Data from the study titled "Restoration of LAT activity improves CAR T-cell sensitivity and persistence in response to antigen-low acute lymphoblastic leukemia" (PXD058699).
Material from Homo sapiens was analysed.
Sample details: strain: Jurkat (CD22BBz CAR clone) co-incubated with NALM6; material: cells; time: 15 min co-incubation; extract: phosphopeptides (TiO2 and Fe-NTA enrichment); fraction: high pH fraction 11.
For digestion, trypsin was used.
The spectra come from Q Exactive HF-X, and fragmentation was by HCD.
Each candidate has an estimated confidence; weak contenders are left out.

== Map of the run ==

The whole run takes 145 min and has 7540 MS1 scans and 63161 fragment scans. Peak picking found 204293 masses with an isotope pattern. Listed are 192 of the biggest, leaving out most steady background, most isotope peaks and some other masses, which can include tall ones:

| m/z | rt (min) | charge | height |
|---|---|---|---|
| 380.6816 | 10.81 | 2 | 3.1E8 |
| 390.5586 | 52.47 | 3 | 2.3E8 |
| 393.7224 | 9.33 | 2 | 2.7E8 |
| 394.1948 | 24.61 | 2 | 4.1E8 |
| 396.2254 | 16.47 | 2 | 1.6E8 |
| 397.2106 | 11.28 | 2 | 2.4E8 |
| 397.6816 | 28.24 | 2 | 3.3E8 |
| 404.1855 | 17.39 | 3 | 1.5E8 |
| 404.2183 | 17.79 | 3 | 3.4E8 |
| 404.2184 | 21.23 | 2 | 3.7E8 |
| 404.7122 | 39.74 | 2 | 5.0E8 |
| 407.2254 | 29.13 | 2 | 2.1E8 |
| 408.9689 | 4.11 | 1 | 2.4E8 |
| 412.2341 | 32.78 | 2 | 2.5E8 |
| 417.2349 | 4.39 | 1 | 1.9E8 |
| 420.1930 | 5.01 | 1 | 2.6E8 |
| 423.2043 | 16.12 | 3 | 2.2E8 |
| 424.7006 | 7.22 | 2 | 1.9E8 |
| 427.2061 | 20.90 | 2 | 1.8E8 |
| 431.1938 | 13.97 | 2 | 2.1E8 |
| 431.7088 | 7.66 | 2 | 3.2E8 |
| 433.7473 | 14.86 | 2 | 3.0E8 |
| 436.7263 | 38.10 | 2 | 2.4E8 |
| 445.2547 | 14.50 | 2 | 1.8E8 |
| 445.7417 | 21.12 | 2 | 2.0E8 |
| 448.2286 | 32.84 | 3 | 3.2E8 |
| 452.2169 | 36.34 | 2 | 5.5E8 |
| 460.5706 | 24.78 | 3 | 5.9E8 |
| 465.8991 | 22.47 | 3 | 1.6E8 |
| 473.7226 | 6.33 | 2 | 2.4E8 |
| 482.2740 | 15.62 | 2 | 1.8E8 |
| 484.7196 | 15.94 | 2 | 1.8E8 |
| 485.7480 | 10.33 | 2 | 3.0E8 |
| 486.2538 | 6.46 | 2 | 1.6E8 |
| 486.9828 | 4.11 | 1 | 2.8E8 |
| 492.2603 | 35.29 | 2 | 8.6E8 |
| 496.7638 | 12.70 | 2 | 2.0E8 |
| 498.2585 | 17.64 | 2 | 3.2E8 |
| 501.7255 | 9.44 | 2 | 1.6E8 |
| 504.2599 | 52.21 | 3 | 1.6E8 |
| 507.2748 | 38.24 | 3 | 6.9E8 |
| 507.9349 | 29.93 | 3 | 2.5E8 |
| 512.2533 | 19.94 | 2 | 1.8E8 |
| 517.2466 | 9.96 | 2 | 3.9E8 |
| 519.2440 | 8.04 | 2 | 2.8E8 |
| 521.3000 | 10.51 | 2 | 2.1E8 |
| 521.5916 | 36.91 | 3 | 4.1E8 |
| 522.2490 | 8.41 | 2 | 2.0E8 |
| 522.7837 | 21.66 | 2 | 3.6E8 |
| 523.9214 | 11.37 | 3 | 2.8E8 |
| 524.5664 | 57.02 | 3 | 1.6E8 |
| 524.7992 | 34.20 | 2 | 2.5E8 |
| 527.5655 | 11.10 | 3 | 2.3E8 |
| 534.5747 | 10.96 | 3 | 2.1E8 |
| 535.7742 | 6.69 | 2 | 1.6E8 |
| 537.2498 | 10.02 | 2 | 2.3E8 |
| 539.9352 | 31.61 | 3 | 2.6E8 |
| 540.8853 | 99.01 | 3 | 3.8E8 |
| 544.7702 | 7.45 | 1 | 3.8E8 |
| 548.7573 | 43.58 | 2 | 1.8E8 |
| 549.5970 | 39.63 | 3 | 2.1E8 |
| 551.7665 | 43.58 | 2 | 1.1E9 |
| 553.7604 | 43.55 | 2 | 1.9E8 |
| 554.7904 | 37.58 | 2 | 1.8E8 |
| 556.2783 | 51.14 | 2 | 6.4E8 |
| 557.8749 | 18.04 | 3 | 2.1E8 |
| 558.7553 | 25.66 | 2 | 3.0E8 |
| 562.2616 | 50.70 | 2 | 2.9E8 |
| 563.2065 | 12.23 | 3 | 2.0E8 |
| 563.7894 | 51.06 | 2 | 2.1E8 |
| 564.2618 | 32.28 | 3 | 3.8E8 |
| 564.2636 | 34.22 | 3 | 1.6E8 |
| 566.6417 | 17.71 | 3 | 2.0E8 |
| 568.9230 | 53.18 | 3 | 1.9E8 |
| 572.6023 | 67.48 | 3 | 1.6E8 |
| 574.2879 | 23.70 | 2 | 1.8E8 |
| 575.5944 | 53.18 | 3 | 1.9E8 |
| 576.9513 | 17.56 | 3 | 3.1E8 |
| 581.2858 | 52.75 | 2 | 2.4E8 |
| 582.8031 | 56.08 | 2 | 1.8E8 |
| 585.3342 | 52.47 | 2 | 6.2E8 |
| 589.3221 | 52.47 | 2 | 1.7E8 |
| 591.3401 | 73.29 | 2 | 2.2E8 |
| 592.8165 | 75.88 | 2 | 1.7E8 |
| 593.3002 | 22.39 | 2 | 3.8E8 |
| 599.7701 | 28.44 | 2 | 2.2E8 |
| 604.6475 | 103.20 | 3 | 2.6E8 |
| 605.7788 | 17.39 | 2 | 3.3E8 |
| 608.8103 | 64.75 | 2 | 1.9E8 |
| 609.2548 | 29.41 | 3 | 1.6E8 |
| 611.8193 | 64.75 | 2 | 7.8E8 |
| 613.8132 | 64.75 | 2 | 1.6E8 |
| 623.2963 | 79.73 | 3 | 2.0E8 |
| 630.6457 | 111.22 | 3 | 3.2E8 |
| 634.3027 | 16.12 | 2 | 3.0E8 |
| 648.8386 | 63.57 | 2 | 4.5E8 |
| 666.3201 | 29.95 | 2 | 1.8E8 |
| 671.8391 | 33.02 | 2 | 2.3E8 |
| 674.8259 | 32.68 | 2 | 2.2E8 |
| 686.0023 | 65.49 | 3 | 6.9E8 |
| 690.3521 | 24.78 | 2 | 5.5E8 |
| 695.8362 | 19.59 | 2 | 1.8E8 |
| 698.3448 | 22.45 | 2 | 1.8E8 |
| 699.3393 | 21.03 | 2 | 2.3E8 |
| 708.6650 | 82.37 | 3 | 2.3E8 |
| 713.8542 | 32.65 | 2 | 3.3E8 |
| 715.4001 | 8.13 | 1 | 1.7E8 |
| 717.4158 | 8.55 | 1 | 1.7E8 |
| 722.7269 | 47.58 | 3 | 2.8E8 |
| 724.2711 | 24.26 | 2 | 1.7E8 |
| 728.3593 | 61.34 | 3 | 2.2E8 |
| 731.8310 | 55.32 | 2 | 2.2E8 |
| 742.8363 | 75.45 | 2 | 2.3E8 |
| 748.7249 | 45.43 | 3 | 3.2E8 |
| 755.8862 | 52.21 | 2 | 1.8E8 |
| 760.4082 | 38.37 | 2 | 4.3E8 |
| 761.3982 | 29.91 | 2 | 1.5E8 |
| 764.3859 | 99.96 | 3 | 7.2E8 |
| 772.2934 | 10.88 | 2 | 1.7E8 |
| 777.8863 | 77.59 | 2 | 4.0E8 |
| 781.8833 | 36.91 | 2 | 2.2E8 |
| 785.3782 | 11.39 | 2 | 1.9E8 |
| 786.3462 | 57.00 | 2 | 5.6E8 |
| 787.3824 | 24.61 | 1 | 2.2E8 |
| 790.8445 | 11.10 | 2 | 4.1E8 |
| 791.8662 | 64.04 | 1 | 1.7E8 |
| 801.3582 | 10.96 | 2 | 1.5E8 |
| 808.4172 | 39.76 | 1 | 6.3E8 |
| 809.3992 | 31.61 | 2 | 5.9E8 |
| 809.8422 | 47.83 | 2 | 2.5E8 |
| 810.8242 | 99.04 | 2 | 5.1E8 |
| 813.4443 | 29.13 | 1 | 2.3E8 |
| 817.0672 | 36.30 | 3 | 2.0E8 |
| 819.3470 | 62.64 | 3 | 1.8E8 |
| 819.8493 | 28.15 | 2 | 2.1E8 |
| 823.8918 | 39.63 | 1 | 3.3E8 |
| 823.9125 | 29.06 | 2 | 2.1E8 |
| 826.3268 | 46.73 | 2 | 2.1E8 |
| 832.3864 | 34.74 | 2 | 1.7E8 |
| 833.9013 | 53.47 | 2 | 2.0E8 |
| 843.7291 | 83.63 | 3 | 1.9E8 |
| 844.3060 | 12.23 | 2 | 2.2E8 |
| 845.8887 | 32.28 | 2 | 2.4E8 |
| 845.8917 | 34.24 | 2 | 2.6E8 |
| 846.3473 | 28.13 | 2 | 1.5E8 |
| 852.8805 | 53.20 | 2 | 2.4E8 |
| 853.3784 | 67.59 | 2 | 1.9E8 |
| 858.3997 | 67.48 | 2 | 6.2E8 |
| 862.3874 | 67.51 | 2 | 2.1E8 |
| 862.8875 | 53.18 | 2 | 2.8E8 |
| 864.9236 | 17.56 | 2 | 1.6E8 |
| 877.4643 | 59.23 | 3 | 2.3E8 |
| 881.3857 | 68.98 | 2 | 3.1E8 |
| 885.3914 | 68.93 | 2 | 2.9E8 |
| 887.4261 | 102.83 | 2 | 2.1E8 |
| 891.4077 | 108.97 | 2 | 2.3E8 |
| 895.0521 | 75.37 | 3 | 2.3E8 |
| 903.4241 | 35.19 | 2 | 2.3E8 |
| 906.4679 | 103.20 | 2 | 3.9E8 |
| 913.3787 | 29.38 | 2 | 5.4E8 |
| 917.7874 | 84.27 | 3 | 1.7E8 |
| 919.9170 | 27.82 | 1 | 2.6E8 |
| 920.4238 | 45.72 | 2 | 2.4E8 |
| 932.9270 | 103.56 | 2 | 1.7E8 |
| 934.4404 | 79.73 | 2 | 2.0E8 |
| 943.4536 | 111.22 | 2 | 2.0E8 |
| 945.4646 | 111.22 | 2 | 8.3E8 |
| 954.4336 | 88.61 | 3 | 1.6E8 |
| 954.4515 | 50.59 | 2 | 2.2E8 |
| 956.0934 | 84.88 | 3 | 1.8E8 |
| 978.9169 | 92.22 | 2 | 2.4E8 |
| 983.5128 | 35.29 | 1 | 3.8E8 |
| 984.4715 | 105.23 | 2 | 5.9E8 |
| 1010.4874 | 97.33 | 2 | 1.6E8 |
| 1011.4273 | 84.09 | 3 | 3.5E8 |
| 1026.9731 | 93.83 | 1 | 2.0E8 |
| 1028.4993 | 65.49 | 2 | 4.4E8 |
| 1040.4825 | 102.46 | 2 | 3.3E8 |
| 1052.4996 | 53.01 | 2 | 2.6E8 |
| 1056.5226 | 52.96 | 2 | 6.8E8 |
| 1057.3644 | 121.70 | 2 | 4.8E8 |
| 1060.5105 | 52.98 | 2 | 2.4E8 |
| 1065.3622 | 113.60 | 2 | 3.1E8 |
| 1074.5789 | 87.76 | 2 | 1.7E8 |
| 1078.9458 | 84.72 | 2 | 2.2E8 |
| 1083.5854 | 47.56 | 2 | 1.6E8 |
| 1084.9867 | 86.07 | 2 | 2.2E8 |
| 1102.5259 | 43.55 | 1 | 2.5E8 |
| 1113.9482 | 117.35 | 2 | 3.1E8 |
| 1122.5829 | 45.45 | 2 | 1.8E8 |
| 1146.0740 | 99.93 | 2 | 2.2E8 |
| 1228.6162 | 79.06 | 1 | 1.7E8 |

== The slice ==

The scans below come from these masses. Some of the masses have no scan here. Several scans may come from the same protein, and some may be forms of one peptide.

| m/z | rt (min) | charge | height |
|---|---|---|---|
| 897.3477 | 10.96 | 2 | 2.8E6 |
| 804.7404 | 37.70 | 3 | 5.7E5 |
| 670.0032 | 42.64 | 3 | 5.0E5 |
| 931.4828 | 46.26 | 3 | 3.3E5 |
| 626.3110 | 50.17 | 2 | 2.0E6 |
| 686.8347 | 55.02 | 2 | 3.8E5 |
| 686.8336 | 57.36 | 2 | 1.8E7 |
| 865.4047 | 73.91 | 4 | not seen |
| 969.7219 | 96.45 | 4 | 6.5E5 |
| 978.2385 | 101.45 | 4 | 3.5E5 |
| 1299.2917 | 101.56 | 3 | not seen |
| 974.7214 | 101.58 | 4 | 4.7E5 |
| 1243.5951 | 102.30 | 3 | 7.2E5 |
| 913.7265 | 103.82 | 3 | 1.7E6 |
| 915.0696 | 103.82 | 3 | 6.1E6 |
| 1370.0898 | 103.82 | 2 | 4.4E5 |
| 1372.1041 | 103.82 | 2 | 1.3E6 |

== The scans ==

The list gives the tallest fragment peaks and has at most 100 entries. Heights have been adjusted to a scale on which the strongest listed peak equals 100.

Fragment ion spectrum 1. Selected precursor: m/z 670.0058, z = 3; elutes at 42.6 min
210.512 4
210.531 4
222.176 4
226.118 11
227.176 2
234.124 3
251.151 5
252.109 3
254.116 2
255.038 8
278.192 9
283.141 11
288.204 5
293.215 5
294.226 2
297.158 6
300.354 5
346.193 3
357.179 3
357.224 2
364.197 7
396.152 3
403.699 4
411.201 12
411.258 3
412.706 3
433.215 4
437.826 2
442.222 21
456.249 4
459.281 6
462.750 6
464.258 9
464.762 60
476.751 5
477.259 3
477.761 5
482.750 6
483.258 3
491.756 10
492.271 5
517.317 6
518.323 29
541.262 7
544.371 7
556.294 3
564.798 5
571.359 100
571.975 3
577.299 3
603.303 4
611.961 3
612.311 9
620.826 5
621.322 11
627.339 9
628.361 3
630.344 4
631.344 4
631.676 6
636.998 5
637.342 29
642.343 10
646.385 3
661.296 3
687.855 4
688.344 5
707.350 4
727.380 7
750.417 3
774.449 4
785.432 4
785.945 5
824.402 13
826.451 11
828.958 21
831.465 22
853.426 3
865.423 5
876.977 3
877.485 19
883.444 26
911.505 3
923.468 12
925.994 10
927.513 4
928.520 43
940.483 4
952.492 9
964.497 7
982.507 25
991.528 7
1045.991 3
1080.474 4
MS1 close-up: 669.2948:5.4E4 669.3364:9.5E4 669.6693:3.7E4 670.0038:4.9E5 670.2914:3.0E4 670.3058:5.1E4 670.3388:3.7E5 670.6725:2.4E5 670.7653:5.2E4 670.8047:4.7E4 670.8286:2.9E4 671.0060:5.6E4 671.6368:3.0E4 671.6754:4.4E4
Assigned peaks: 222.176: y2, 226.118: QP internal, 251.151: y5-NH3^2, 254.116: b3-H3PO4, 255.038: b2, 283.141: PGQ internal, 293.215: y3, 297.158: PQA internal, 411.201: PGQQ internal, 442.222: b9-H3PO4^2, 456.249: y9-NH3^2, 464.762: y9^2, 491.756: b10-H3PO4^2, 518.323: y5, 637.342: parent-H3PO4^3, 646.385: y6, 774.449: y7, 785.432: y15^2, 828.958: y16^2, 831.465: y8, 877.485: y17^2, 883.444: b9-H3PO4, 911.505: y9-NH3, 928.520: y9, 982.507: b10-H3PO4, 1080.474: b10
Suggested sequence: SS[+79.9663]PSAR[+6.0201]PPDVPGQQPQAAK[+4.0251]
Chance of being right: 0.85
Close rivals: S[+79.9663]SPSAR[+6.0201]PPDVPGQQPQAAK[+4.0251] (prob. 0.15)
From: E3 ubiquitin-protein ligase ZFP91 (ZFP91, Q96JP5)

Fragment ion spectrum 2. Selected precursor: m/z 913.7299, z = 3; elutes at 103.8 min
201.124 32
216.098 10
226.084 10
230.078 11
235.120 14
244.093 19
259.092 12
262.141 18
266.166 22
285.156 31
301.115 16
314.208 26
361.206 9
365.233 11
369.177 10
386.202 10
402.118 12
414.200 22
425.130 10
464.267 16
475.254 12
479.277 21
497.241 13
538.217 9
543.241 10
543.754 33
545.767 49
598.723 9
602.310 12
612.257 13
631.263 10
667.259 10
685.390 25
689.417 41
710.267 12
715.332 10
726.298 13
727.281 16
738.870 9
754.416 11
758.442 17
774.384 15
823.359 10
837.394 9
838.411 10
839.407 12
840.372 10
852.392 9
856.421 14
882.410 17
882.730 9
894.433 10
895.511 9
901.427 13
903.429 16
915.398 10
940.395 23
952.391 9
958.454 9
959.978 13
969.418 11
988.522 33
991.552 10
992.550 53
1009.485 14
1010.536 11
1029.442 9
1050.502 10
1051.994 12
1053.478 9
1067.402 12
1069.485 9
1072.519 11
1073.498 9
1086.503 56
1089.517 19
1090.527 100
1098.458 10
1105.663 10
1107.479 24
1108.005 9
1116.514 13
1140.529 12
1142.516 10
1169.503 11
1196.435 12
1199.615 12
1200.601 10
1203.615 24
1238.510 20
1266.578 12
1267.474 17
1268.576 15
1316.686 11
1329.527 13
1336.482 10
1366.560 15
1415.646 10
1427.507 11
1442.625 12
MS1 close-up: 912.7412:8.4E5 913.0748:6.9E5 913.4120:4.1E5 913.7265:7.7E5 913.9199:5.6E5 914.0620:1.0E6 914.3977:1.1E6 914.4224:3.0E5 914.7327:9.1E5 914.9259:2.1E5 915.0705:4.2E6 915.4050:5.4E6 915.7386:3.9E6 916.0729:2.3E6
Assigned peaks: 262.141: y2, 285.156: b3, 301.115: GNE internal, 361.206: y3, 386.202: a4, 402.118: PHS[+79.9663] internal, 414.200: b4, 475.254: y4, 543.241: b5, 543.754: y9^2, 612.257: b6-H3PO4, 685.390: y6, 726.298: PHS[+79.9663]PIN internal, 754.416: y7-H3PO4, 840.372: b8-H3PO4, 852.392: y7, 969.418: b9-H3PO4, 988.522: y9-H3PO4, 1067.402: b9, 1069.485: y9-NH3, 1086.503: y9, 1098.458: b10-H3PO4, 1169.503: b11-H3PO4, 1196.435: b10, 1267.474: b11, 1329.527: b12-H3PO4, 1427.507: b12, 1442.625: b13-H3PO4
Suggested sequence: IGNEES[+79.9663]DLEEAC[+57.0215]ILPHS[+79.9663]PINVDK
Chance of being right: 0.99
Close rivals: none
From: E3 ubiquitin-protein ligase HERC2 (HERC2, O95714) (or a close relative)

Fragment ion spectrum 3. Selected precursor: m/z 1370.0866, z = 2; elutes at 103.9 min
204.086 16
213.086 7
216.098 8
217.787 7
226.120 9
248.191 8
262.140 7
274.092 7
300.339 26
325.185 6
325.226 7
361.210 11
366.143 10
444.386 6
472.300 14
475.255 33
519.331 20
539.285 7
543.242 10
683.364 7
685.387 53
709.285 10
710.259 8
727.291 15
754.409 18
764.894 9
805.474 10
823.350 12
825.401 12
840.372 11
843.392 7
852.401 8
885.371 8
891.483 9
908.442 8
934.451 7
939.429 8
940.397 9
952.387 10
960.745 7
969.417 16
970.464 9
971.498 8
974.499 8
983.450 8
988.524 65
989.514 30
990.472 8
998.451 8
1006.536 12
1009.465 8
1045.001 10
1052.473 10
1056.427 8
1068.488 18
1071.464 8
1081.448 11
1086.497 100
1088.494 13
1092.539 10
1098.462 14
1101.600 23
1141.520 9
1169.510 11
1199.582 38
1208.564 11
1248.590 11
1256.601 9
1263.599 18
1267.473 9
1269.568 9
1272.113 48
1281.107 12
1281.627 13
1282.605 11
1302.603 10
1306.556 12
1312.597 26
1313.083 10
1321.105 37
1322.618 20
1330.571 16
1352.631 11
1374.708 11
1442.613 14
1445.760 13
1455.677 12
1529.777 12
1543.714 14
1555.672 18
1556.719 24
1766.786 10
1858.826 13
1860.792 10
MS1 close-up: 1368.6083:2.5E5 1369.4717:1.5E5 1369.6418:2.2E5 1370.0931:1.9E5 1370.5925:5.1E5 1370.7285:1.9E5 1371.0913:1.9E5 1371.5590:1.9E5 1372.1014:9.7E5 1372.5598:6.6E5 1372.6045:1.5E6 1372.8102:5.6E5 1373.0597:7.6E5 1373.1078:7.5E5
The same neutral mass as scan 2, at another charge and at about the same time. The peaks in common include scan 2's b5, b11, y2, y3, y4, y6 and y9.
Assigned peaks: 262.140: y2, 325.185: PIN internal, 361.210: y3, 475.255: y4, 539.285: PINVD internal, 543.242: b5, 685.387: y6, 727.291: b7-H3PO4, 754.409: y7-H3PO4, 840.372: b8-H3PO4, 969.417: b9-H3PO4, 988.524: y9-H3PO4, 1068.488: y9-H2O, 1086.497: y9, 1098.462: b10-H3PO4, 1101.600: y10-H3PO4, 1169.510: b11-H3PO4, 1199.582: y10, 1267.473: b11, 1321.105: parent-H3PO4^2, 1374.708: y12-H3PO4, 1442.613: b13-H3PO4, 1445.760: y13-H3PO4, 1455.677: y12-NH3
Suggested sequence: IGNEES[+79.9663]DLEEAC[+57.0215]ILPHS[+79.9663]PINVDK
Chance of being right: 0.99
Close rivals: none
From: E3 ubiquitin-protein ligase HERC2 (HERC2, O95714) (or a close relative)

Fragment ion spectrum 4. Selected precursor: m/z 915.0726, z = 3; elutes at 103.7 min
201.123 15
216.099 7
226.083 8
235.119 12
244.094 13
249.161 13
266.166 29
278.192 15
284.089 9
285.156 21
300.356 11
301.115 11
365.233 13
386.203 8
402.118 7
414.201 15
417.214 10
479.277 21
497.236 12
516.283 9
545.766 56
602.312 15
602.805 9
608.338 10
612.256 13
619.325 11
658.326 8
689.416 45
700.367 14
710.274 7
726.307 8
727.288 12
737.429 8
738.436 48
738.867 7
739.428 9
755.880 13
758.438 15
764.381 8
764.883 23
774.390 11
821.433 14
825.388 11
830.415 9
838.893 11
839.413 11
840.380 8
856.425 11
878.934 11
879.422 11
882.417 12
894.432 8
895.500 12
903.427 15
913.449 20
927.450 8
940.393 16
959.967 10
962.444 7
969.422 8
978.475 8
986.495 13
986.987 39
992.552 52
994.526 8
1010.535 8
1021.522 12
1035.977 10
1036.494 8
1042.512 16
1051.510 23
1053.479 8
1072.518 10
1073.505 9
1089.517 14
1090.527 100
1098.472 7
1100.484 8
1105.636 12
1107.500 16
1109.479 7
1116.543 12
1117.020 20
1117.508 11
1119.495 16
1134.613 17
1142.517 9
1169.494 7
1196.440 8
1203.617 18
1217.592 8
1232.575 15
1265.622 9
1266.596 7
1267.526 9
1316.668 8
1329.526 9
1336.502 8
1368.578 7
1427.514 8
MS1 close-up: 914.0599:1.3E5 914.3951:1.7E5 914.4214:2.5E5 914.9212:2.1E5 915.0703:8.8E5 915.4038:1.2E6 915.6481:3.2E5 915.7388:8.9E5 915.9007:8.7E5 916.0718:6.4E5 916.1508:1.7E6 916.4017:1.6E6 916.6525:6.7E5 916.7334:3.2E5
Compared with scan 2, the neutral mass is about 4.03 Da heavier. Shared peaks include scan 2's b3, b4, b10 and b12. Moved by the same mass: scan 2's y2 to 266.166, y3 to 365.233, y4 to 479.277, y6 to 689.416, y7 to 856.425.
Assigned peaks: 216.099: NE-CO internal, 226.083: NE-H2O internal, 235.119: PH internal, 244.094: NE internal, 266.166: y2, 285.156: b3, 301.115: GNE internal, 365.233: y3, 386.203: a4, 402.118: PHS[+79.9663] internal, 414.201: b4, 479.277: y4, 497.236: y8^2, 545.766: y9^2, 602.312: y10^2, 612.256: b6-H3PO4, 689.416: y6, 727.288: b7-H3PO4, 738.867: y12^2, 758.438: y7-H3PO4, 774.390: y13^2, 838.893: y14^2, 840.380: b8-H3PO4, 856.425: y7, 882.417: parent-H3PO4^3, 894.432: y15-H2O^2, 895.500: y8-H3PO4, 903.427: y15^2, 959.967: y16^2, 969.422: b9-H3PO4, 992.552: y9-H3PO4, 1072.518: y9-H2O, 1073.505: y9-NH3, 1090.527: y9, 1098.472: b10-H3PO4, 1105.636: y10-H3PO4, 1169.494: b11-H3PO4, 1196.440: b10, 1203.617: y10, 1316.668: y11, 1329.526: b12-H3PO4, 1427.514: b12
Suggested sequence: IGNEES[+79.9663]DLEEAC[+57.0215]ILPHS[+79.9663]PINVDK[+4.0251]
Chance of being right: 0.99
Close rivals: none
From: E3 ubiquitin-protein ligase HERC2 (HERC2, O95714) (or a close relative)

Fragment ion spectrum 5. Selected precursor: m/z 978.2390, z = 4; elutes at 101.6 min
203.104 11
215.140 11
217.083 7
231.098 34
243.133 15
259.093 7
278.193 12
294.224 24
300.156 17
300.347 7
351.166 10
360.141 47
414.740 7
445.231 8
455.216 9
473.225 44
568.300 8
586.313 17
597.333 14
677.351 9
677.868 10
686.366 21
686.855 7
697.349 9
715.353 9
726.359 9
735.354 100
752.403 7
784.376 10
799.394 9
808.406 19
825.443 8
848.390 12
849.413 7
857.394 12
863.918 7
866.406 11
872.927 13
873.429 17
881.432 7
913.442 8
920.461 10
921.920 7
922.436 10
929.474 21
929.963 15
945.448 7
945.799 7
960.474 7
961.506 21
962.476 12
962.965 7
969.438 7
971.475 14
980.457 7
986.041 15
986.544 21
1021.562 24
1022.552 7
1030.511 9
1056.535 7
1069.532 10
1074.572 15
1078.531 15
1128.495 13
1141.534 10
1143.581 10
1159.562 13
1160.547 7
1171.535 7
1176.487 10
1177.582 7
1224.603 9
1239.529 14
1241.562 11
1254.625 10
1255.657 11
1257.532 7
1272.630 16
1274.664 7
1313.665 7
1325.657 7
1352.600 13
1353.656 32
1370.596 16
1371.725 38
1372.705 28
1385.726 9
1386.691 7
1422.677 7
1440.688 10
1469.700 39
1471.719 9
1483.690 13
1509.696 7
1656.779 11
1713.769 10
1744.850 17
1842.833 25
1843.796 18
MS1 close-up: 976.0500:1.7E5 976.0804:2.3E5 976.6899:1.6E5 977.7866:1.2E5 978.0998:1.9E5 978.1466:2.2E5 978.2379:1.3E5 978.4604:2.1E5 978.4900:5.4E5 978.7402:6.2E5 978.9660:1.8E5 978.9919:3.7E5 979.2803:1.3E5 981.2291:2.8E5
Assigned peaks: 217.083: b2, 294.224: y2, 300.156: TPT internal, 473.225: b9-H2O^2, 597.333: y5, 686.366: y13-H3PO4^2, 735.354: y13^2, 825.443: y7, 848.390: b8-H2O, 866.406: b8, 945.448: b9-H2O, 971.475: b18-H2O^2, 1021.562: y9, 1069.532: b20-H2O^2, 1078.531: b20^2, 1171.535: y10-NH3, 1274.664: y12-H3PO4, 1371.725: y13-H3PO4, 1469.700: y13
Suggested sequence: ESTEASK[+4.0251]EPSPTK[+4.0251]TPTIS[+79.9663]PVITAPPSS[+79.9663]PVLDTSDIR[+6.0201]
Chance of being right: 0.30
Close rivals: ESTEASK[+4.0251]EPS[+79.9663]PTK[+4.0251]TPTISPVITAPPSS[+79.9663]PVLDTSDIR[+6.0201] (prob. 0.20); ESTEASK[+4.0251]EPSPTK[+4.0251]T[+79.9663]PTISPVITAPPSS[+79.9663]PVLDTSDIR[+6.0201] (prob. 0.15); ESTEASK[+4.0251]EPSPTK[+4.0251]TPTIS[+79.9663]PVITAPPS[+79.9663]SPVLDTSDIR[+6.0201] (prob. 0.05)
From: Protein bicaudal D homolog 1 (BICD1, Q96G01), if the peptide is right

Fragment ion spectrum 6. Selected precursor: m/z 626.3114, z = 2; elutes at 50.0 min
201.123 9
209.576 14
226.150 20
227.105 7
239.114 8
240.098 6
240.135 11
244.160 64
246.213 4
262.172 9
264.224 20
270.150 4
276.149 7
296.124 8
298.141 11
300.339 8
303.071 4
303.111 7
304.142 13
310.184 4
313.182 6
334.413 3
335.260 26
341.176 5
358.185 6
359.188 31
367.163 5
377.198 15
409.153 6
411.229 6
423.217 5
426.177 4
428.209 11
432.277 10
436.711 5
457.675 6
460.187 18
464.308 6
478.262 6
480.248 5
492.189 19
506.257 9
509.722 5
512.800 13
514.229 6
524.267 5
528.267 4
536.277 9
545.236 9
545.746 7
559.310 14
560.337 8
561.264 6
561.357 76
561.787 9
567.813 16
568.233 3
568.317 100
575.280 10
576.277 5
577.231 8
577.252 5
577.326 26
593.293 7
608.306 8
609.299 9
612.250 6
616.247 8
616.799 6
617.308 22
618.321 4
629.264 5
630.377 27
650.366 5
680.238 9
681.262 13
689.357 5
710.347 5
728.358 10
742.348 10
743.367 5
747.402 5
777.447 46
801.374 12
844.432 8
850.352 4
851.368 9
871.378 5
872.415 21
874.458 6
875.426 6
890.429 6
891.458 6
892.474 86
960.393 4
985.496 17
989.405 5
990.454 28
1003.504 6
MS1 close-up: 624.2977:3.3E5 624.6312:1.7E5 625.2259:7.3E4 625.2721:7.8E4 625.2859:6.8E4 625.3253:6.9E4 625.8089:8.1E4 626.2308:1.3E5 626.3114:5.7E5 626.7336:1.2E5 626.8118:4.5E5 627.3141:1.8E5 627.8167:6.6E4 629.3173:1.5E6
Assigned peaks: 227.105: PE internal, 244.160: b2-H2O, 246.213: y2-H2O, 262.172: b2, 264.224: y2, 298.141: PEA internal, 335.260: y3, 359.188: b3-H2O, 377.198: b3, 411.229: PEAL internal, 464.308: y4, 506.257: b4-H2O, 512.800: y9-H3PO4^2, 524.267: b4, 561.357: y5, 561.787: y9^2, 577.326: parent-H3PO4^2, 593.293: b5-H3PO4, 617.308: parent-H2O^2, 630.377: y6-H3PO4, 710.347: y6-H2O, 728.358: y6, 777.447: y7-H3PO4, 875.426: y7, 890.429: b8-H3PO4, 892.474: y8-H3PO4, 990.454: y8, 1003.504: b9-H3PO4
Suggested sequence: EK[+4.0251]DFS[+79.9663]PEALK[+4.0251]
Chance of being right: 0.99
Close rivals: none
From: Eukaryotic translation initiation factor 3 subunit H (EIF3H, O15372)

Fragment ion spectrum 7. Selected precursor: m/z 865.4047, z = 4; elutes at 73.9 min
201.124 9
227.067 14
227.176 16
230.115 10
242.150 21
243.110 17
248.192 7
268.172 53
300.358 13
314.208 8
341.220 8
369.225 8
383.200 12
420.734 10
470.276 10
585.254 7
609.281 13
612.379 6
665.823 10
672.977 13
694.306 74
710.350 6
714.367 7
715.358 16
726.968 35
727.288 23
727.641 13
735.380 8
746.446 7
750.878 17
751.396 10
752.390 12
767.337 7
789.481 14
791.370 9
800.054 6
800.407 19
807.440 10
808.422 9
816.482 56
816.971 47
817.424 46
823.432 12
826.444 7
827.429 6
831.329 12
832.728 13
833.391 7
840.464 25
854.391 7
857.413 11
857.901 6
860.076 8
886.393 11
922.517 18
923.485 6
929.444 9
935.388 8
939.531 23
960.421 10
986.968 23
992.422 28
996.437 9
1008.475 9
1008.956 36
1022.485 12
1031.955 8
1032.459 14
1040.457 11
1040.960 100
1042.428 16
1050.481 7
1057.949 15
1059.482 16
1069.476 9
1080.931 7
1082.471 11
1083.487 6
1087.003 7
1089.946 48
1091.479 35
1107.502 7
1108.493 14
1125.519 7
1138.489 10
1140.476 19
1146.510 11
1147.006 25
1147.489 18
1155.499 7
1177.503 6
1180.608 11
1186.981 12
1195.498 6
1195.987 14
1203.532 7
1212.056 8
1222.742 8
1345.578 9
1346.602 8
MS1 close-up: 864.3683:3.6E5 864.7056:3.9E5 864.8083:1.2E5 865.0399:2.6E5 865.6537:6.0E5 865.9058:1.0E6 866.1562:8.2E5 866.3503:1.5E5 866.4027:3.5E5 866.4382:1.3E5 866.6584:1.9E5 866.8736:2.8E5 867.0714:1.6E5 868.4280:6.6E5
Assigned peaks: none made
Suggested sequence: unknown

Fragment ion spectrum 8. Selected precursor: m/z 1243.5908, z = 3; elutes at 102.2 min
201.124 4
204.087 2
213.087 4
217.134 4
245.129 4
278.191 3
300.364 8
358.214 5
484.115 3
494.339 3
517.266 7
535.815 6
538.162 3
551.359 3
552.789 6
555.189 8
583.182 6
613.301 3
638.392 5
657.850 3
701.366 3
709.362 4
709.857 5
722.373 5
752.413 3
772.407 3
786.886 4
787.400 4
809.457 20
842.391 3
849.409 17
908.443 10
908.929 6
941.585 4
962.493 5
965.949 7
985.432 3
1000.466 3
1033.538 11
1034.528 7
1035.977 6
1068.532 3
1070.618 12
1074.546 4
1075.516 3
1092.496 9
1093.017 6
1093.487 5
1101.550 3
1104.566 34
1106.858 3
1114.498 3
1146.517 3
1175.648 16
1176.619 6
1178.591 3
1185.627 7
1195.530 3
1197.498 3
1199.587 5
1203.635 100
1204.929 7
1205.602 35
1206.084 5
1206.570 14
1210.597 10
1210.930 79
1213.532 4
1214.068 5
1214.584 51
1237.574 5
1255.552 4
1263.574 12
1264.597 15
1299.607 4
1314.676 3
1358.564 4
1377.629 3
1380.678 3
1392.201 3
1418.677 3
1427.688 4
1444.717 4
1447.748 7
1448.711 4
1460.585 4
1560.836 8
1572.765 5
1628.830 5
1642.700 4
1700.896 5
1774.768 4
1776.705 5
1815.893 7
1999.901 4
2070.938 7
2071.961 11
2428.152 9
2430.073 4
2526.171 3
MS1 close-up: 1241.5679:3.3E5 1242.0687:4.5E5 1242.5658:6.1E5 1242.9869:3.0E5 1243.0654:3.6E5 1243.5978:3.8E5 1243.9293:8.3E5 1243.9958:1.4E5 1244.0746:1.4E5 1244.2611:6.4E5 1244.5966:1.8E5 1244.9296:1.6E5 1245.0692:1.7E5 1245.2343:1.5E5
Assigned peaks: 201.124: SL internal, 217.134: PF-CO internal, 245.129: PF internal, 358.214: PFL internal, 494.339: y4, 517.266: b9^2, 535.815: y10^2, 551.359: y5, 552.789: b10^2, 638.392: y6, 657.850: y12^2, 722.373: y13^2, 772.407: b14-NH3^2, 786.886: y14^2, 809.457: y8, 842.391: y15-H2O^2, 849.409: b7, 908.443: y16^2, 941.585: y9, 962.493: b8, 965.949: y17^2, 1000.466: y18-H3PO4^2, 1033.538: b9, 1035.977: y19-H3PO4^2, 1070.618: y10, 1104.566: b10, 1185.627: y11, 1203.635: b11, 1210.930: parent-H3PO4^3, 1214.584: y22-H3PO4^2, 1237.574: parent-H2O^3, 1263.574: y22^2, 1299.607: y24-H3PO4^2, 1314.676: y12, 1447.748: b13, 1560.836: b14, 1572.765: y14, 1700.896: b16-H3PO4, 1815.893: y16, 1999.901: y18-H3PO4, 2070.938: y19-H3PO4, 2428.152: y22-H3PO4, 2526.171: y22
Suggested sequence: IR[+6.0201]AEEEDLAAVPFLAS[+79.9663]DNEEEEDEK[+4.0251]GNSGSLIR[+6.0201]
Chance of being right: 0.99
Close rivals: none
From: E3 ubiquitin-protein ligase HERC2 (HERC2, O95714)

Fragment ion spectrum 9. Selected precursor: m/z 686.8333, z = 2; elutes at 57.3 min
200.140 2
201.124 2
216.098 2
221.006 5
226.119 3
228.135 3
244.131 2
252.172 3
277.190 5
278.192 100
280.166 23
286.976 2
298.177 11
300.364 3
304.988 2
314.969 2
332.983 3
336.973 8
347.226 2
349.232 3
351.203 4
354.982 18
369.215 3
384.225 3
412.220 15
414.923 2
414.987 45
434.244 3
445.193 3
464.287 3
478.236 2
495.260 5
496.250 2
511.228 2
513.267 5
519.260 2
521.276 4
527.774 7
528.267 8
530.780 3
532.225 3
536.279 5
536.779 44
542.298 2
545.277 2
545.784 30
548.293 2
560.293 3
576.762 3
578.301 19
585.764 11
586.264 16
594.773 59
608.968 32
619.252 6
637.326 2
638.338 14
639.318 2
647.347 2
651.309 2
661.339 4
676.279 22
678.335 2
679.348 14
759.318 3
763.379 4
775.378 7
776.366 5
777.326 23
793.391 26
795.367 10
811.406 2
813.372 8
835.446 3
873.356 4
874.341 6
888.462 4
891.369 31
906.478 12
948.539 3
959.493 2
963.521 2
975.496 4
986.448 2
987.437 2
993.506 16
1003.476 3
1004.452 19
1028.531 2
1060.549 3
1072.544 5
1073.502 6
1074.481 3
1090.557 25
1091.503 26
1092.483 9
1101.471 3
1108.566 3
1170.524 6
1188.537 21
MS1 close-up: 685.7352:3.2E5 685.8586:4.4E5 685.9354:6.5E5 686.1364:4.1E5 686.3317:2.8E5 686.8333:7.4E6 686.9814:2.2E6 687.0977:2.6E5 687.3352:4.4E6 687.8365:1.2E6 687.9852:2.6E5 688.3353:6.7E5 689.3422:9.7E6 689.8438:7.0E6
Assigned peaks: 200.140: LN-CO internal, 201.124: SL internal, 216.098: NT internal, 228.135: LN internal, 278.192: y2, 280.166: LPS-H2O internal, 298.177: LPS internal, 351.203: b4-H2O, 369.215: b4, 412.220: PSLN internal, 434.244: y4-H3PO4, 445.193: y3, 464.287: b5-H2O, 513.267: PSLNT internal, 521.276: y5-H3PO4, 532.225: y4, 545.784: y11-H3PO4^2, 578.301: y6-H3PO4, 585.764: y11-H2O^2, 586.264: y11-NH3^2, 594.773: y11^2, 619.252: y5, 651.309: y12^2, 676.279: y6, 679.348: y7-H3PO4, 759.318: y7-H2O, 777.326: y7, 793.391: y8-H3PO4, 873.356: y8-H2O, 874.341: y8-NH3, 891.369: y8, 906.478: y9-H3PO4, 986.448: y9-H2O, 987.437: y9-NH3, 993.506: y10-H3PO4, 1004.452: y9, 1090.557: y11-H3PO4, 1170.524: y11-H2O, 1188.537: y11
Suggested sequence: ALPSLNTGSSS[+79.9663]PR[+6.0201]
Chance of being right: 0.98
Close rivals: none
From: TRAF-type zinc finger domain-containing protein 1 (TRAFD1, O14545)

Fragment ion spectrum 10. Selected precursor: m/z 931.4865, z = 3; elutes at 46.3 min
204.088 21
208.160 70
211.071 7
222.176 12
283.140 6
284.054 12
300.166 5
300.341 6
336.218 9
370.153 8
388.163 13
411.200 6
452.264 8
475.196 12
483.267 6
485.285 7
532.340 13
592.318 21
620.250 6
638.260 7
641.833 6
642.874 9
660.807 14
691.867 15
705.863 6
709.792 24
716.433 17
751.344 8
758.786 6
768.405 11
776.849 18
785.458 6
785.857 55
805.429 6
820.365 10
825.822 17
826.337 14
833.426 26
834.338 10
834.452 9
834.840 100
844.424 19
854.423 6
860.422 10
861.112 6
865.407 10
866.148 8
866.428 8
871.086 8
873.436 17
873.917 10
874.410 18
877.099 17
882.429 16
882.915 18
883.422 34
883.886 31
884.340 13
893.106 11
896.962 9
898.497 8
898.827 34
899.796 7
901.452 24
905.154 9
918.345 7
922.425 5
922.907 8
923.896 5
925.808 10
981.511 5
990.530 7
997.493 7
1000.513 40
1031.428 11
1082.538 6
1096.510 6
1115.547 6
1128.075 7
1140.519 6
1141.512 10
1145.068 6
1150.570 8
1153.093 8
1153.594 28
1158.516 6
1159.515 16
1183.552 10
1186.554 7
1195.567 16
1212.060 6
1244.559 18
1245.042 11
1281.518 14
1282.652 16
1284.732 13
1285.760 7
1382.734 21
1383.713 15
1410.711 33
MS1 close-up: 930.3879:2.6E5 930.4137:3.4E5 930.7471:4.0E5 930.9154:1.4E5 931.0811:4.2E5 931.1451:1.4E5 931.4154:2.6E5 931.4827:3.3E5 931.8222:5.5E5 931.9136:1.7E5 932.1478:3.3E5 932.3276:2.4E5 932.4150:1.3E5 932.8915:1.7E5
Assigned peaks: 208.160: y2, 283.140: PGQ internal, 336.218: y3, 411.200: PGQQ internal, 532.340: y5, 592.318: b6, 641.833: b13^2, 642.874: y13-H3PO4^2, 691.867: y13^2, 705.863: b14^2, 716.433: y7, 768.405: b8-H2O, 785.458: y8-H3PO4, 865.407: y8-H2O, 883.422: y8, 896.962: y17^2, 898.827: parent-H3PO4^3, 901.452: b9, 925.808: parent-NH3^3, 1000.513: b10, 1282.652: b13, 1284.732: y13-H3PO4, 1382.734: y13, 1410.711: b14
Suggested sequence: SSPSAR[+6.0201]PPDVPGQQPQAAK[+4.0251]S[+79.9663]PSPVQGK[+4.0251]
Chance of being right: 0.80
Close rivals: SSPSAR[+6.0201]PPDVPGQQPQAAK[+4.0251]SPS[+79.9663]PVQGK[+4.0251] (prob. 0.10)
From: E3 ubiquitin-protein ligase ZFP91 (ZFP91, Q96JP5)

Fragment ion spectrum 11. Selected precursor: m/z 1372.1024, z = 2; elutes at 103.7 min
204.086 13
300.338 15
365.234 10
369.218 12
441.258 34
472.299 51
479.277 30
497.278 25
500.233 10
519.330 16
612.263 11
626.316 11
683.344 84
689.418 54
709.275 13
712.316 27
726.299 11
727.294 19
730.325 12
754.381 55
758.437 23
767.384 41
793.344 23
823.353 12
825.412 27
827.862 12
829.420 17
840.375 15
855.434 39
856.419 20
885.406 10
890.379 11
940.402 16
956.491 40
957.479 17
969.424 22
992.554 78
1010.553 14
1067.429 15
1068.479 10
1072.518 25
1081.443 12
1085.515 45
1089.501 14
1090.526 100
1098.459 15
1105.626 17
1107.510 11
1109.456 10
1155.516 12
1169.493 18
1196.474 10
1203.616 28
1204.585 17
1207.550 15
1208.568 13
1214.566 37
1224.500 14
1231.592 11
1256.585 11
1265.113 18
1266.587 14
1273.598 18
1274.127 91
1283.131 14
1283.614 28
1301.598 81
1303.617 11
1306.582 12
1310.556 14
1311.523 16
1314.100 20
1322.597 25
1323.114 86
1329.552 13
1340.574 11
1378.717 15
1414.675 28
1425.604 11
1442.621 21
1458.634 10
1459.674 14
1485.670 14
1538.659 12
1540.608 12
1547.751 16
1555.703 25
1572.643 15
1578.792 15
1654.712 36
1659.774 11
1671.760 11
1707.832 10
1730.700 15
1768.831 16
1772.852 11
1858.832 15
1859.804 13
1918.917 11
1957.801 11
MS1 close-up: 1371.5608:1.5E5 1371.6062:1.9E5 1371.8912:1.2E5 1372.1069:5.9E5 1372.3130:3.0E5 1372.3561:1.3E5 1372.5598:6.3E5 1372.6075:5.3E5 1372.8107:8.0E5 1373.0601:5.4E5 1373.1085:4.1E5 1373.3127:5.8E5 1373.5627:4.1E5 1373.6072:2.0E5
The same neutral mass as scan 4, at another charge and at about the same time. Recurring here: scan 4's y3, y4, y6, y7, y9 and y10.
Assigned peaks: 365.234: y3, 479.277: y4, 612.263: b6-H3PO4, 689.418: y6, 726.299: PHS[+79.9663]PIN internal, 727.294: b7-H3PO4, 758.437: y7-H3PO4, 840.375: b8-H3PO4, 856.419: y7, 969.424: b9-H3PO4, 992.554: y9-H3PO4, 1067.429: b18-H2O^2, 1072.518: y9-H2O, 1090.526: y9, 1098.459: b10-H3PO4, 1105.626: y10-H3PO4, 1169.493: b11-H3PO4, 1203.616: y10, 1266.587: y22-H3PO4^2, 1323.114: parent-H3PO4^2, 1329.552: b12-H3PO4, 1378.717: y12-H3PO4, 1442.621: b13-H3PO4, 1459.674: y12-NH3, 1540.608: b13, 1547.751: y13, 1555.703: b14-H3PO4, 1659.774: y14-NH3, 1918.917: y16
Suggested sequence: IGNEES[+79.9663]DLEEAC[+57.0215]ILPHS[+79.9663]PINVDK[+4.0251]
Chance of being right: 0.99
Close rivals: none
From: E3 ubiquitin-protein ligase HERC2 (HERC2, O95714) (or a close relative)

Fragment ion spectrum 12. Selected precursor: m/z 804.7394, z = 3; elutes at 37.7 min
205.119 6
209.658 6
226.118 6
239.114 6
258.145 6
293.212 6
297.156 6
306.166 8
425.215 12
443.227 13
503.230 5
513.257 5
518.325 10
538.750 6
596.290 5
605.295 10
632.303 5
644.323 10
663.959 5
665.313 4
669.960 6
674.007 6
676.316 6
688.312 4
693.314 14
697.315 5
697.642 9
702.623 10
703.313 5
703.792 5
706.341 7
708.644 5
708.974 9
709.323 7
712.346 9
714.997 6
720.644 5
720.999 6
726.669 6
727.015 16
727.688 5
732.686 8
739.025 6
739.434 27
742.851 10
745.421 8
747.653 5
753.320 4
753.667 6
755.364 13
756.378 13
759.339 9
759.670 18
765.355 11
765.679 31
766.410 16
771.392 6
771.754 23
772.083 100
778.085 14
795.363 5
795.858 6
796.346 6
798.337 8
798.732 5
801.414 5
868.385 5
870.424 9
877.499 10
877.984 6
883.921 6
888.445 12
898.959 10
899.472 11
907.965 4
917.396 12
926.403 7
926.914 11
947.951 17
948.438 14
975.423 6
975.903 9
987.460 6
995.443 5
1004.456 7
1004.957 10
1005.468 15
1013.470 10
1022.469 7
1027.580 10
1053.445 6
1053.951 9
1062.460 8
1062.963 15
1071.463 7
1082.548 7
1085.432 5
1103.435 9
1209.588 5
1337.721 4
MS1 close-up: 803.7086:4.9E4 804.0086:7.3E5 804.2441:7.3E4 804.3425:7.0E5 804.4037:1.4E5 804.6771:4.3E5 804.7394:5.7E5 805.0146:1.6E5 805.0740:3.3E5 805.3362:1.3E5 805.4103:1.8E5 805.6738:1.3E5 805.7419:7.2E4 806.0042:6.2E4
Assigned peaks: 293.212: y3, 297.156: PQA internal, 425.215: QPQA internal, 518.325: y5, 538.750: b8^2, 644.323: b11-H3PO4^2, 693.314: b11^2, 742.851: b12^2, 772.083: parent-H3PO4^3, 798.732: parent-H2O^3, 877.499: y17^2, 883.921: b15^2, 898.959: b16-H3PO4^2, 947.951: b16^2, 987.460: b17-H2O^2, 1027.580: y10, 1082.548: b20-H3PO4^2
Suggested sequence: R[+6.0201]R[+6.0201]S[+79.9663]S[+79.9663]PSAR[+6.0201]PPDVPGQQPQAAK[+4.0251]
Chance of being right: 0.35
Close rivals: R[+6.0201]R[+6.0201]SS[+79.9663]PS[+79.9663]AR[+6.0201]PPDVPGQQPQAAK[+4.0251] (prob. 0.20); R[+6.0201]R[+6.0201]S[+79.9663]SPS[+79.9663]AR[+6.0201]PPDVPGQQPQAAK[+4.0251] (prob. 0.10)
From: E3 ubiquitin-protein ligase ZFP91 (ZFP91, Q96JP5), if the peptide is right

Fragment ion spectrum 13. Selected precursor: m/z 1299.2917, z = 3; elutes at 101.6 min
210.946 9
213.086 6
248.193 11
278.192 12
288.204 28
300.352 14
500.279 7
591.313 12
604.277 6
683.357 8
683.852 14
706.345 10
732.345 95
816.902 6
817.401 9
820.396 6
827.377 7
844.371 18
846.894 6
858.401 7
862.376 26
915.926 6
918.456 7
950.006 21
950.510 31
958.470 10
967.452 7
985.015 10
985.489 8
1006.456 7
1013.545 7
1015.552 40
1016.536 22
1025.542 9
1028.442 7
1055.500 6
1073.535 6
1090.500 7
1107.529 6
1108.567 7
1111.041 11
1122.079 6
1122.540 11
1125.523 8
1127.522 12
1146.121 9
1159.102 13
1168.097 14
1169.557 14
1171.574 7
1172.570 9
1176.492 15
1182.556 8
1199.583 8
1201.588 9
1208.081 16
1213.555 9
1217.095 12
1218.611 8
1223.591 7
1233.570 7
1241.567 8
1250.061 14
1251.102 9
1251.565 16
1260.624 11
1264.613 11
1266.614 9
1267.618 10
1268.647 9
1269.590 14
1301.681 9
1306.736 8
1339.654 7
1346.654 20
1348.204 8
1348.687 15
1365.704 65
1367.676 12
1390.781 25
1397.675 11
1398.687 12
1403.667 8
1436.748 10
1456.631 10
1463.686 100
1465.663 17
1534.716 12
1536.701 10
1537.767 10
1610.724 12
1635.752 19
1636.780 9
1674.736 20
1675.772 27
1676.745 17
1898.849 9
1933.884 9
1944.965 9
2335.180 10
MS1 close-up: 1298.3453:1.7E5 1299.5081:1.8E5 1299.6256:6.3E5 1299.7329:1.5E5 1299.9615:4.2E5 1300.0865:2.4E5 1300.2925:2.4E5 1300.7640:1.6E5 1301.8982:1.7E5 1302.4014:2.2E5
Assigned peaks: 288.204: y2, 591.313: y5, 683.357: y13-H3PO4^2, 683.852: y13-H3PO4^2 isotope, 706.345: y6, 732.345: y13^2, 844.371: b8-H2O, 862.376: b8, 967.452: b18-H2O^2, 1015.552: y9, 1028.442: b10-H3PO4, 1122.540: b21-NH3^2, 1125.523: b11-H3PO4, 1168.097: b23-H3PO4^2, 1171.574: y11-H3PO4, 1172.570: b22-H2O^2, 1182.556: y10, 1208.081: b23-H2O^2, 1217.095: b23^2, 1251.565: y11-H2O, 1266.614: parent-H3PO4^3, 1268.647: y12-H3PO4, 1269.590: y11, 1365.704: y13-H3PO4, 1436.748: y14-H3PO4, 1463.686: y13, 1534.716: y14, 1537.767: y15-H3PO4, 1635.752: y15, 1933.884: b18-H2O, 1944.965: y18, 2335.180: b23-H3PO4
Suggested sequence: ESTEASKEPS[+79.9663]PTKTPTISPVITAPPSS[+79.9663]PVLDTSDIR
Chance of being right: 0.35
Close rivals: ESTEASKEPSPTKTPTIS[+79.9663]PVITAPPSS[+79.9663]PVLDTSDIR (prob. 0.20); ESTEASKEPSPTKT[+79.9663]PTISPVITAPPSS[+79.9663]PVLDTSDIR (prob. 0.20)
From: Protein bicaudal D homolog 1 (BICD1, Q96G01), if the peptide is right

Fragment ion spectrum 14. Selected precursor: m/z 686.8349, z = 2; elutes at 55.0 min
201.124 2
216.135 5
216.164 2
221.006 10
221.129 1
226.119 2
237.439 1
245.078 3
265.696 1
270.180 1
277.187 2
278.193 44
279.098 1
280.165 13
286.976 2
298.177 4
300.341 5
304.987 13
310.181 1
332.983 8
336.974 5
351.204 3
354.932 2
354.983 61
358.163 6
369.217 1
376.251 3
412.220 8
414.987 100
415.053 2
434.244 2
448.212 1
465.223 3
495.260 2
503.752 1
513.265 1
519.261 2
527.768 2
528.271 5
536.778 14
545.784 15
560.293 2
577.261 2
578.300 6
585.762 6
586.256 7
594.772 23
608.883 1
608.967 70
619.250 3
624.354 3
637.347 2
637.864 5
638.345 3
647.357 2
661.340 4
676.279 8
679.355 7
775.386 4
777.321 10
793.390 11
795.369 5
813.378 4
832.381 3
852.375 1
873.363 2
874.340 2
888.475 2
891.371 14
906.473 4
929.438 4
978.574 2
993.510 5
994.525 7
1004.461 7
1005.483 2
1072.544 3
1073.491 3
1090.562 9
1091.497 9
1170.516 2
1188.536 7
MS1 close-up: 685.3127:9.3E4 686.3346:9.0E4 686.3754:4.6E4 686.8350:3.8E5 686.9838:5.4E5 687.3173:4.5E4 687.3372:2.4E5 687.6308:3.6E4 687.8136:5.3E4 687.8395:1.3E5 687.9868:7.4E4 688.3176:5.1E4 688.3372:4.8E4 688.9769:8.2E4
Same precursor as scan 9, but 2 min earlier. Recurring here: scan 9's y2, y5, y6, y7, y8, y9, y11 and y11^2.
Assigned peaks: 278.193: y2, 280.165: LPS-H2O internal, 298.177: LPS internal, 351.204: b4-H2O, 369.217: b4, 412.220: PSLN internal, 434.244: y4-H3PO4, 513.265: PSLNT internal, 545.784: y11-H3PO4^2, 578.300: y6-H3PO4, 585.762: y11-H2O^2, 586.256: y11-NH3^2, 594.772: y11^2, 619.250: y5, 676.279: y6, 679.355: y7-H3PO4, 777.321: y7, 793.390: y8-H3PO4, 873.363: y8-H2O, 874.340: y8-NH3, 891.371: y8, 906.473: y9-H3PO4, 993.510: y10-H3PO4, 1004.461: y9, 1073.491: y10-H2O, 1090.562: y11-H3PO4, 1091.497: y10, 1170.516: y11-H2O, 1188.536: y11
Suggested sequence: ALPSLNTGSSS[+79.9663]PR[+6.0201]
Chance of being right: 0.90
Close rivals: ALPSLNTGSS[+79.9663]SPR[+6.0201] (prob. 0.05)
From: TRAF-type zinc finger domain-containing protein 1 (TRAFD1, O14545)

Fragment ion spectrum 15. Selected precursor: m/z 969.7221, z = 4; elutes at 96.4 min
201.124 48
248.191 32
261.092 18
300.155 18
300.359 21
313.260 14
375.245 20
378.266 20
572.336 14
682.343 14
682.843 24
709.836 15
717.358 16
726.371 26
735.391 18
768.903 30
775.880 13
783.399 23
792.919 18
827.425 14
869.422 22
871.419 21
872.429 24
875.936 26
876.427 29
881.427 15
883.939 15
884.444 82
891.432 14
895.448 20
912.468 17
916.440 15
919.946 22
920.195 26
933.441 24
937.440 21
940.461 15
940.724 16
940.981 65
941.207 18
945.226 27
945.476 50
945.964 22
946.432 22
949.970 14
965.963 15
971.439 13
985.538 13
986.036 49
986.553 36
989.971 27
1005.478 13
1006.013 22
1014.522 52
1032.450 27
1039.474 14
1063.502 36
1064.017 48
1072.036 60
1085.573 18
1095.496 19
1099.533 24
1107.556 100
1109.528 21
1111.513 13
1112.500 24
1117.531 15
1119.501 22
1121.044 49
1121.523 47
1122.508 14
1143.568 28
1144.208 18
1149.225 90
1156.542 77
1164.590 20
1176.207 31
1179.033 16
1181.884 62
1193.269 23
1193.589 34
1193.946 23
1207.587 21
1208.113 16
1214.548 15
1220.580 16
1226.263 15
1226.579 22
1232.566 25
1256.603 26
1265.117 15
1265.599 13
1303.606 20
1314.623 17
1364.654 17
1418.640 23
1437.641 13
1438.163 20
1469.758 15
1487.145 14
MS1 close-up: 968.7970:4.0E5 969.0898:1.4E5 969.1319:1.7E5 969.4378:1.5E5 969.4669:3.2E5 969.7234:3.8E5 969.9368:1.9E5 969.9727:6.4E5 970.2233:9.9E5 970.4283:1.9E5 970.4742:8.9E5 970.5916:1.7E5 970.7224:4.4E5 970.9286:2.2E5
Assigned peaks: 201.124: b2, 300.155: IAD internal, 378.266: y3, 572.336: PVENK[+4.0251] internal, 682.843: b12^2, 717.358: b13-H2O^2, 726.371: b13^2, 735.391: y12^2, 792.919: y13^2, 827.425: y14-H3PO4^2, 875.936: b16^2, 884.444: y15-H3PO4^2, 933.441: y15^2, 940.461: b17-H2O^2, 940.981: y16-H3PO4^2, 945.226: parent-H3PO4^4, 945.476: parent-H3PO4^4 isotope, 989.971: y16^2, 1006.013: b18^2, 1014.522: y17-H3PO4^2, 1063.502: y17^2, 1072.036: y18-H3PO4^2, 1107.556: y19-H3PO4^2, 1112.500: y18-NH3^2, 1156.542: y19^2, 1181.884: y30^3, 1207.587: y21-H3PO4^2, 1256.603: y21^2, 1265.117: y22-H3PO4^2, 1437.641: y25-H3PO4^2
Suggested sequence: TVK[+4.0251]PVENK[+4.0251]DDDDSIADFLNS[+79.9663]DEEEDR[+6.0201]VSLQNLK[+4.0251]
Chance of being right: 0.70
Close rivals: TVK[+4.0251]PVENK[+4.0251]DDDDSIADFLNSDEEEDR[+6.0201]VS[+79.9663]LQNLK[+4.0251] (prob. 0.20)
From: Zinc finger HIT domain-containing protein 3 (ZNHIT3, Q15649)

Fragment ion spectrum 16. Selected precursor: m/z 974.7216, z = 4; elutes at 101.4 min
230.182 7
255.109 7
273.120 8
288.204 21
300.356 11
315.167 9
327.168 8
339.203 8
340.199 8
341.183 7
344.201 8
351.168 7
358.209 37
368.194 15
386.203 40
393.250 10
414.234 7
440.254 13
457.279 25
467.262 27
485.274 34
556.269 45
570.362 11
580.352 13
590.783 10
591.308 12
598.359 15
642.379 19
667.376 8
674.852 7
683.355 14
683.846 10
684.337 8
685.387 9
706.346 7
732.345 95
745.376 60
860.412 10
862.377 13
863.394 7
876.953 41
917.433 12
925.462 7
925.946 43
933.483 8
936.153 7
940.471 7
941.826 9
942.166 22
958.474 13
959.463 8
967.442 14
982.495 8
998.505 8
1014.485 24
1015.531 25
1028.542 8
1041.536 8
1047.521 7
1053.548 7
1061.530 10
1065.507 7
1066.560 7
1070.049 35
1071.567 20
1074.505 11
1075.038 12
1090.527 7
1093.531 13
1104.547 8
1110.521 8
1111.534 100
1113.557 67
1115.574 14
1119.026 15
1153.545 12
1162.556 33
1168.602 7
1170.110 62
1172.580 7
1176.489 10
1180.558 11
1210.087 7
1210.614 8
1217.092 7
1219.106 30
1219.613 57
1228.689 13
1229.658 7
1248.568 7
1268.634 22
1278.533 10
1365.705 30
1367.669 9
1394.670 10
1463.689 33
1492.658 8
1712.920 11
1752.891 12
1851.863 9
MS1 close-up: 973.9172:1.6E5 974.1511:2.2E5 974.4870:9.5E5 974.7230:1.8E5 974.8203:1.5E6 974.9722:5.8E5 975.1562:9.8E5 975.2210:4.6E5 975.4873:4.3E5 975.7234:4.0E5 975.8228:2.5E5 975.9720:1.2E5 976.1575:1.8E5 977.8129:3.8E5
Assigned peaks: 288.204: y2, 386.203: y3-NH3, 591.308: y5, 683.355: y13-H3PO4^2, 706.346: y6, 732.345: y13^2, 862.377: b8, 967.442: b18-H2O^2, 998.505: y9-NH3, 1015.531: y9, 1065.507: b20-H2O^2, 1074.505: b20^2, 1172.580: b22-H2O^2, 1217.092: b23^2, 1268.634: y12-H3PO4, 1365.705: y13-H3PO4, 1463.689: y13
Suggested sequence: ESTEASKEPS[+79.9663]PTKTPTISPVITAPPSS[+79.9663]PVLDTSDIR
Chance of being right: 0.25
Close rivals: ESTEASKEPSPTKTPTIS[+79.9663]PVITAPPSS[+79.9663]PVLDTSDIR (prob. 0.10); ESTEASKEPS[+79.9663]PTKTPTISPVITAPPS[+79.9663]SPVLDTSDIR (prob. 0.05); ESTEASKEPSPTKT[+79.9663]PTISPVITAPPSS[+79.9663]PVLDTSDIR (prob. 0.05)
From: Protein bicaudal D homolog 1 (BICD1, Q96G01), if the peptide is right

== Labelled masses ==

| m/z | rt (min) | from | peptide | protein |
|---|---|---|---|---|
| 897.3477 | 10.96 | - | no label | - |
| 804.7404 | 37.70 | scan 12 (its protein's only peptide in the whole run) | R[+6.0201]R[+6.0201]S[+79.9663]S[+79.9663]PSAR[+6.0201]PPDVPGQQPQAAK[+4.0251] (only a guess) | ZFP91, if the peptide is right (rests on one peptide) |
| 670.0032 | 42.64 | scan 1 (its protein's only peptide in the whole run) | SS[+79.9663]PSAR[+6.0201]PPDVPGQQPQAAK[+4.0251] (site uncertain) | ZFP91 (rests on one peptide) |
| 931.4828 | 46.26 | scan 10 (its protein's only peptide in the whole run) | SSPSAR[+6.0201]PPDVPGQQPQAAK[+4.0251]S[+79.9663]PSPVQGK[+4.0251] (site uncertain) | ZFP91 (rests on one peptide) |
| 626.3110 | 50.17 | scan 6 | EK[+4.0251]DFS[+79.9663]PEALK[+4.0251] | EIF3H |
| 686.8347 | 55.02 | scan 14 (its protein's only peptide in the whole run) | ALPSLNTGSSS[+79.9663]PR[+6.0201] (site uncertain) | TRAFD1 (rests on one peptide) |
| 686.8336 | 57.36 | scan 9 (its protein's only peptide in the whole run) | ALPSLNTGSSS[+79.9663]PR[+6.0201] | TRAFD1 (rests on one peptide) |
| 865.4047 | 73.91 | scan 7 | no label | - |
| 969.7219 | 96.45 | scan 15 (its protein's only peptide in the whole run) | TVK[+4.0251]PVENK[+4.0251]DDDDSIADFLNS[+79.9663]DEEEDR[+6.0201]VSLQNLK[+4.0251] (site uncertain) | ZNHIT3 (rests on one peptide) |
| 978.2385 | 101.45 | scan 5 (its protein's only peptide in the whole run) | ESTEASK[+4.0251]EPSPTK[+4.0251]TPTIS[+79.9663]PVITAPPSS[+79.9663]PVLDTSDIR[+6.0201] (only a guess) | BICD1, if the peptide is right (rests on one peptide) |
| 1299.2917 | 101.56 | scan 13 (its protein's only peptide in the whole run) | ESTEASKEPS[+79.9663]PTKTPTISPVITAPPSS[+79.9663]PVLDTSDIR (only a guess) | BICD1, if the peptide is right (rests on one peptide) |
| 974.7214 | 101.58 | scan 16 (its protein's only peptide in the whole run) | ESTEASKEPS[+79.9663]PTKTPTISPVITAPPSS[+79.9663]PVLDTSDIR (only a guess) | BICD1, if the peptide is right (rests on one peptide) |
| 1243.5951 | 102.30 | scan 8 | IR[+6.0201]AEEEDLAAVPFLAS[+79.9663]DNEEEEDEK[+4.0251]GNSGSLIR[+6.0201] | HERC2 |
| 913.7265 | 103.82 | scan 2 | IGNEES[+79.9663]DLEEAC[+57.0215]ILPHS[+79.9663]PINVDK | HERC2 (or a close relative) |
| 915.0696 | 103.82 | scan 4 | IGNEES[+79.9663]DLEEAC[+57.0215]ILPHS[+79.9663]PINVDK[+4.0251] | HERC2 (or a close relative) |
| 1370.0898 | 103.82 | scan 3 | IGNEES[+79.9663]DLEEAC[+57.0215]ILPHS[+79.9663]PINVDK | HERC2 (or a close relative) |
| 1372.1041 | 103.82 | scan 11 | IGNEES[+79.9663]DLEEAC[+57.0215]ILPHS[+79.9663]PINVDK[+4.0251] | HERC2 (or a close relative) |

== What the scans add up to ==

- Scans 1 and 10: 2 peptides of E3 ubiquitin-protein ligase ZFP91 (ZFP91, Q96JP5). These scans cover residues 82-108 of its 570 residues. Scan 12 may belong here too.
- Scans 2, 3, 4, 8 and 11: 2 peptides of E3 ubiquitin-protein ligase HERC2 (HERC2, O95714). These scans cover residues 1572-1594 and 2913-2945 of its 4834 residues. 1 of the peptides could also come from a close relative.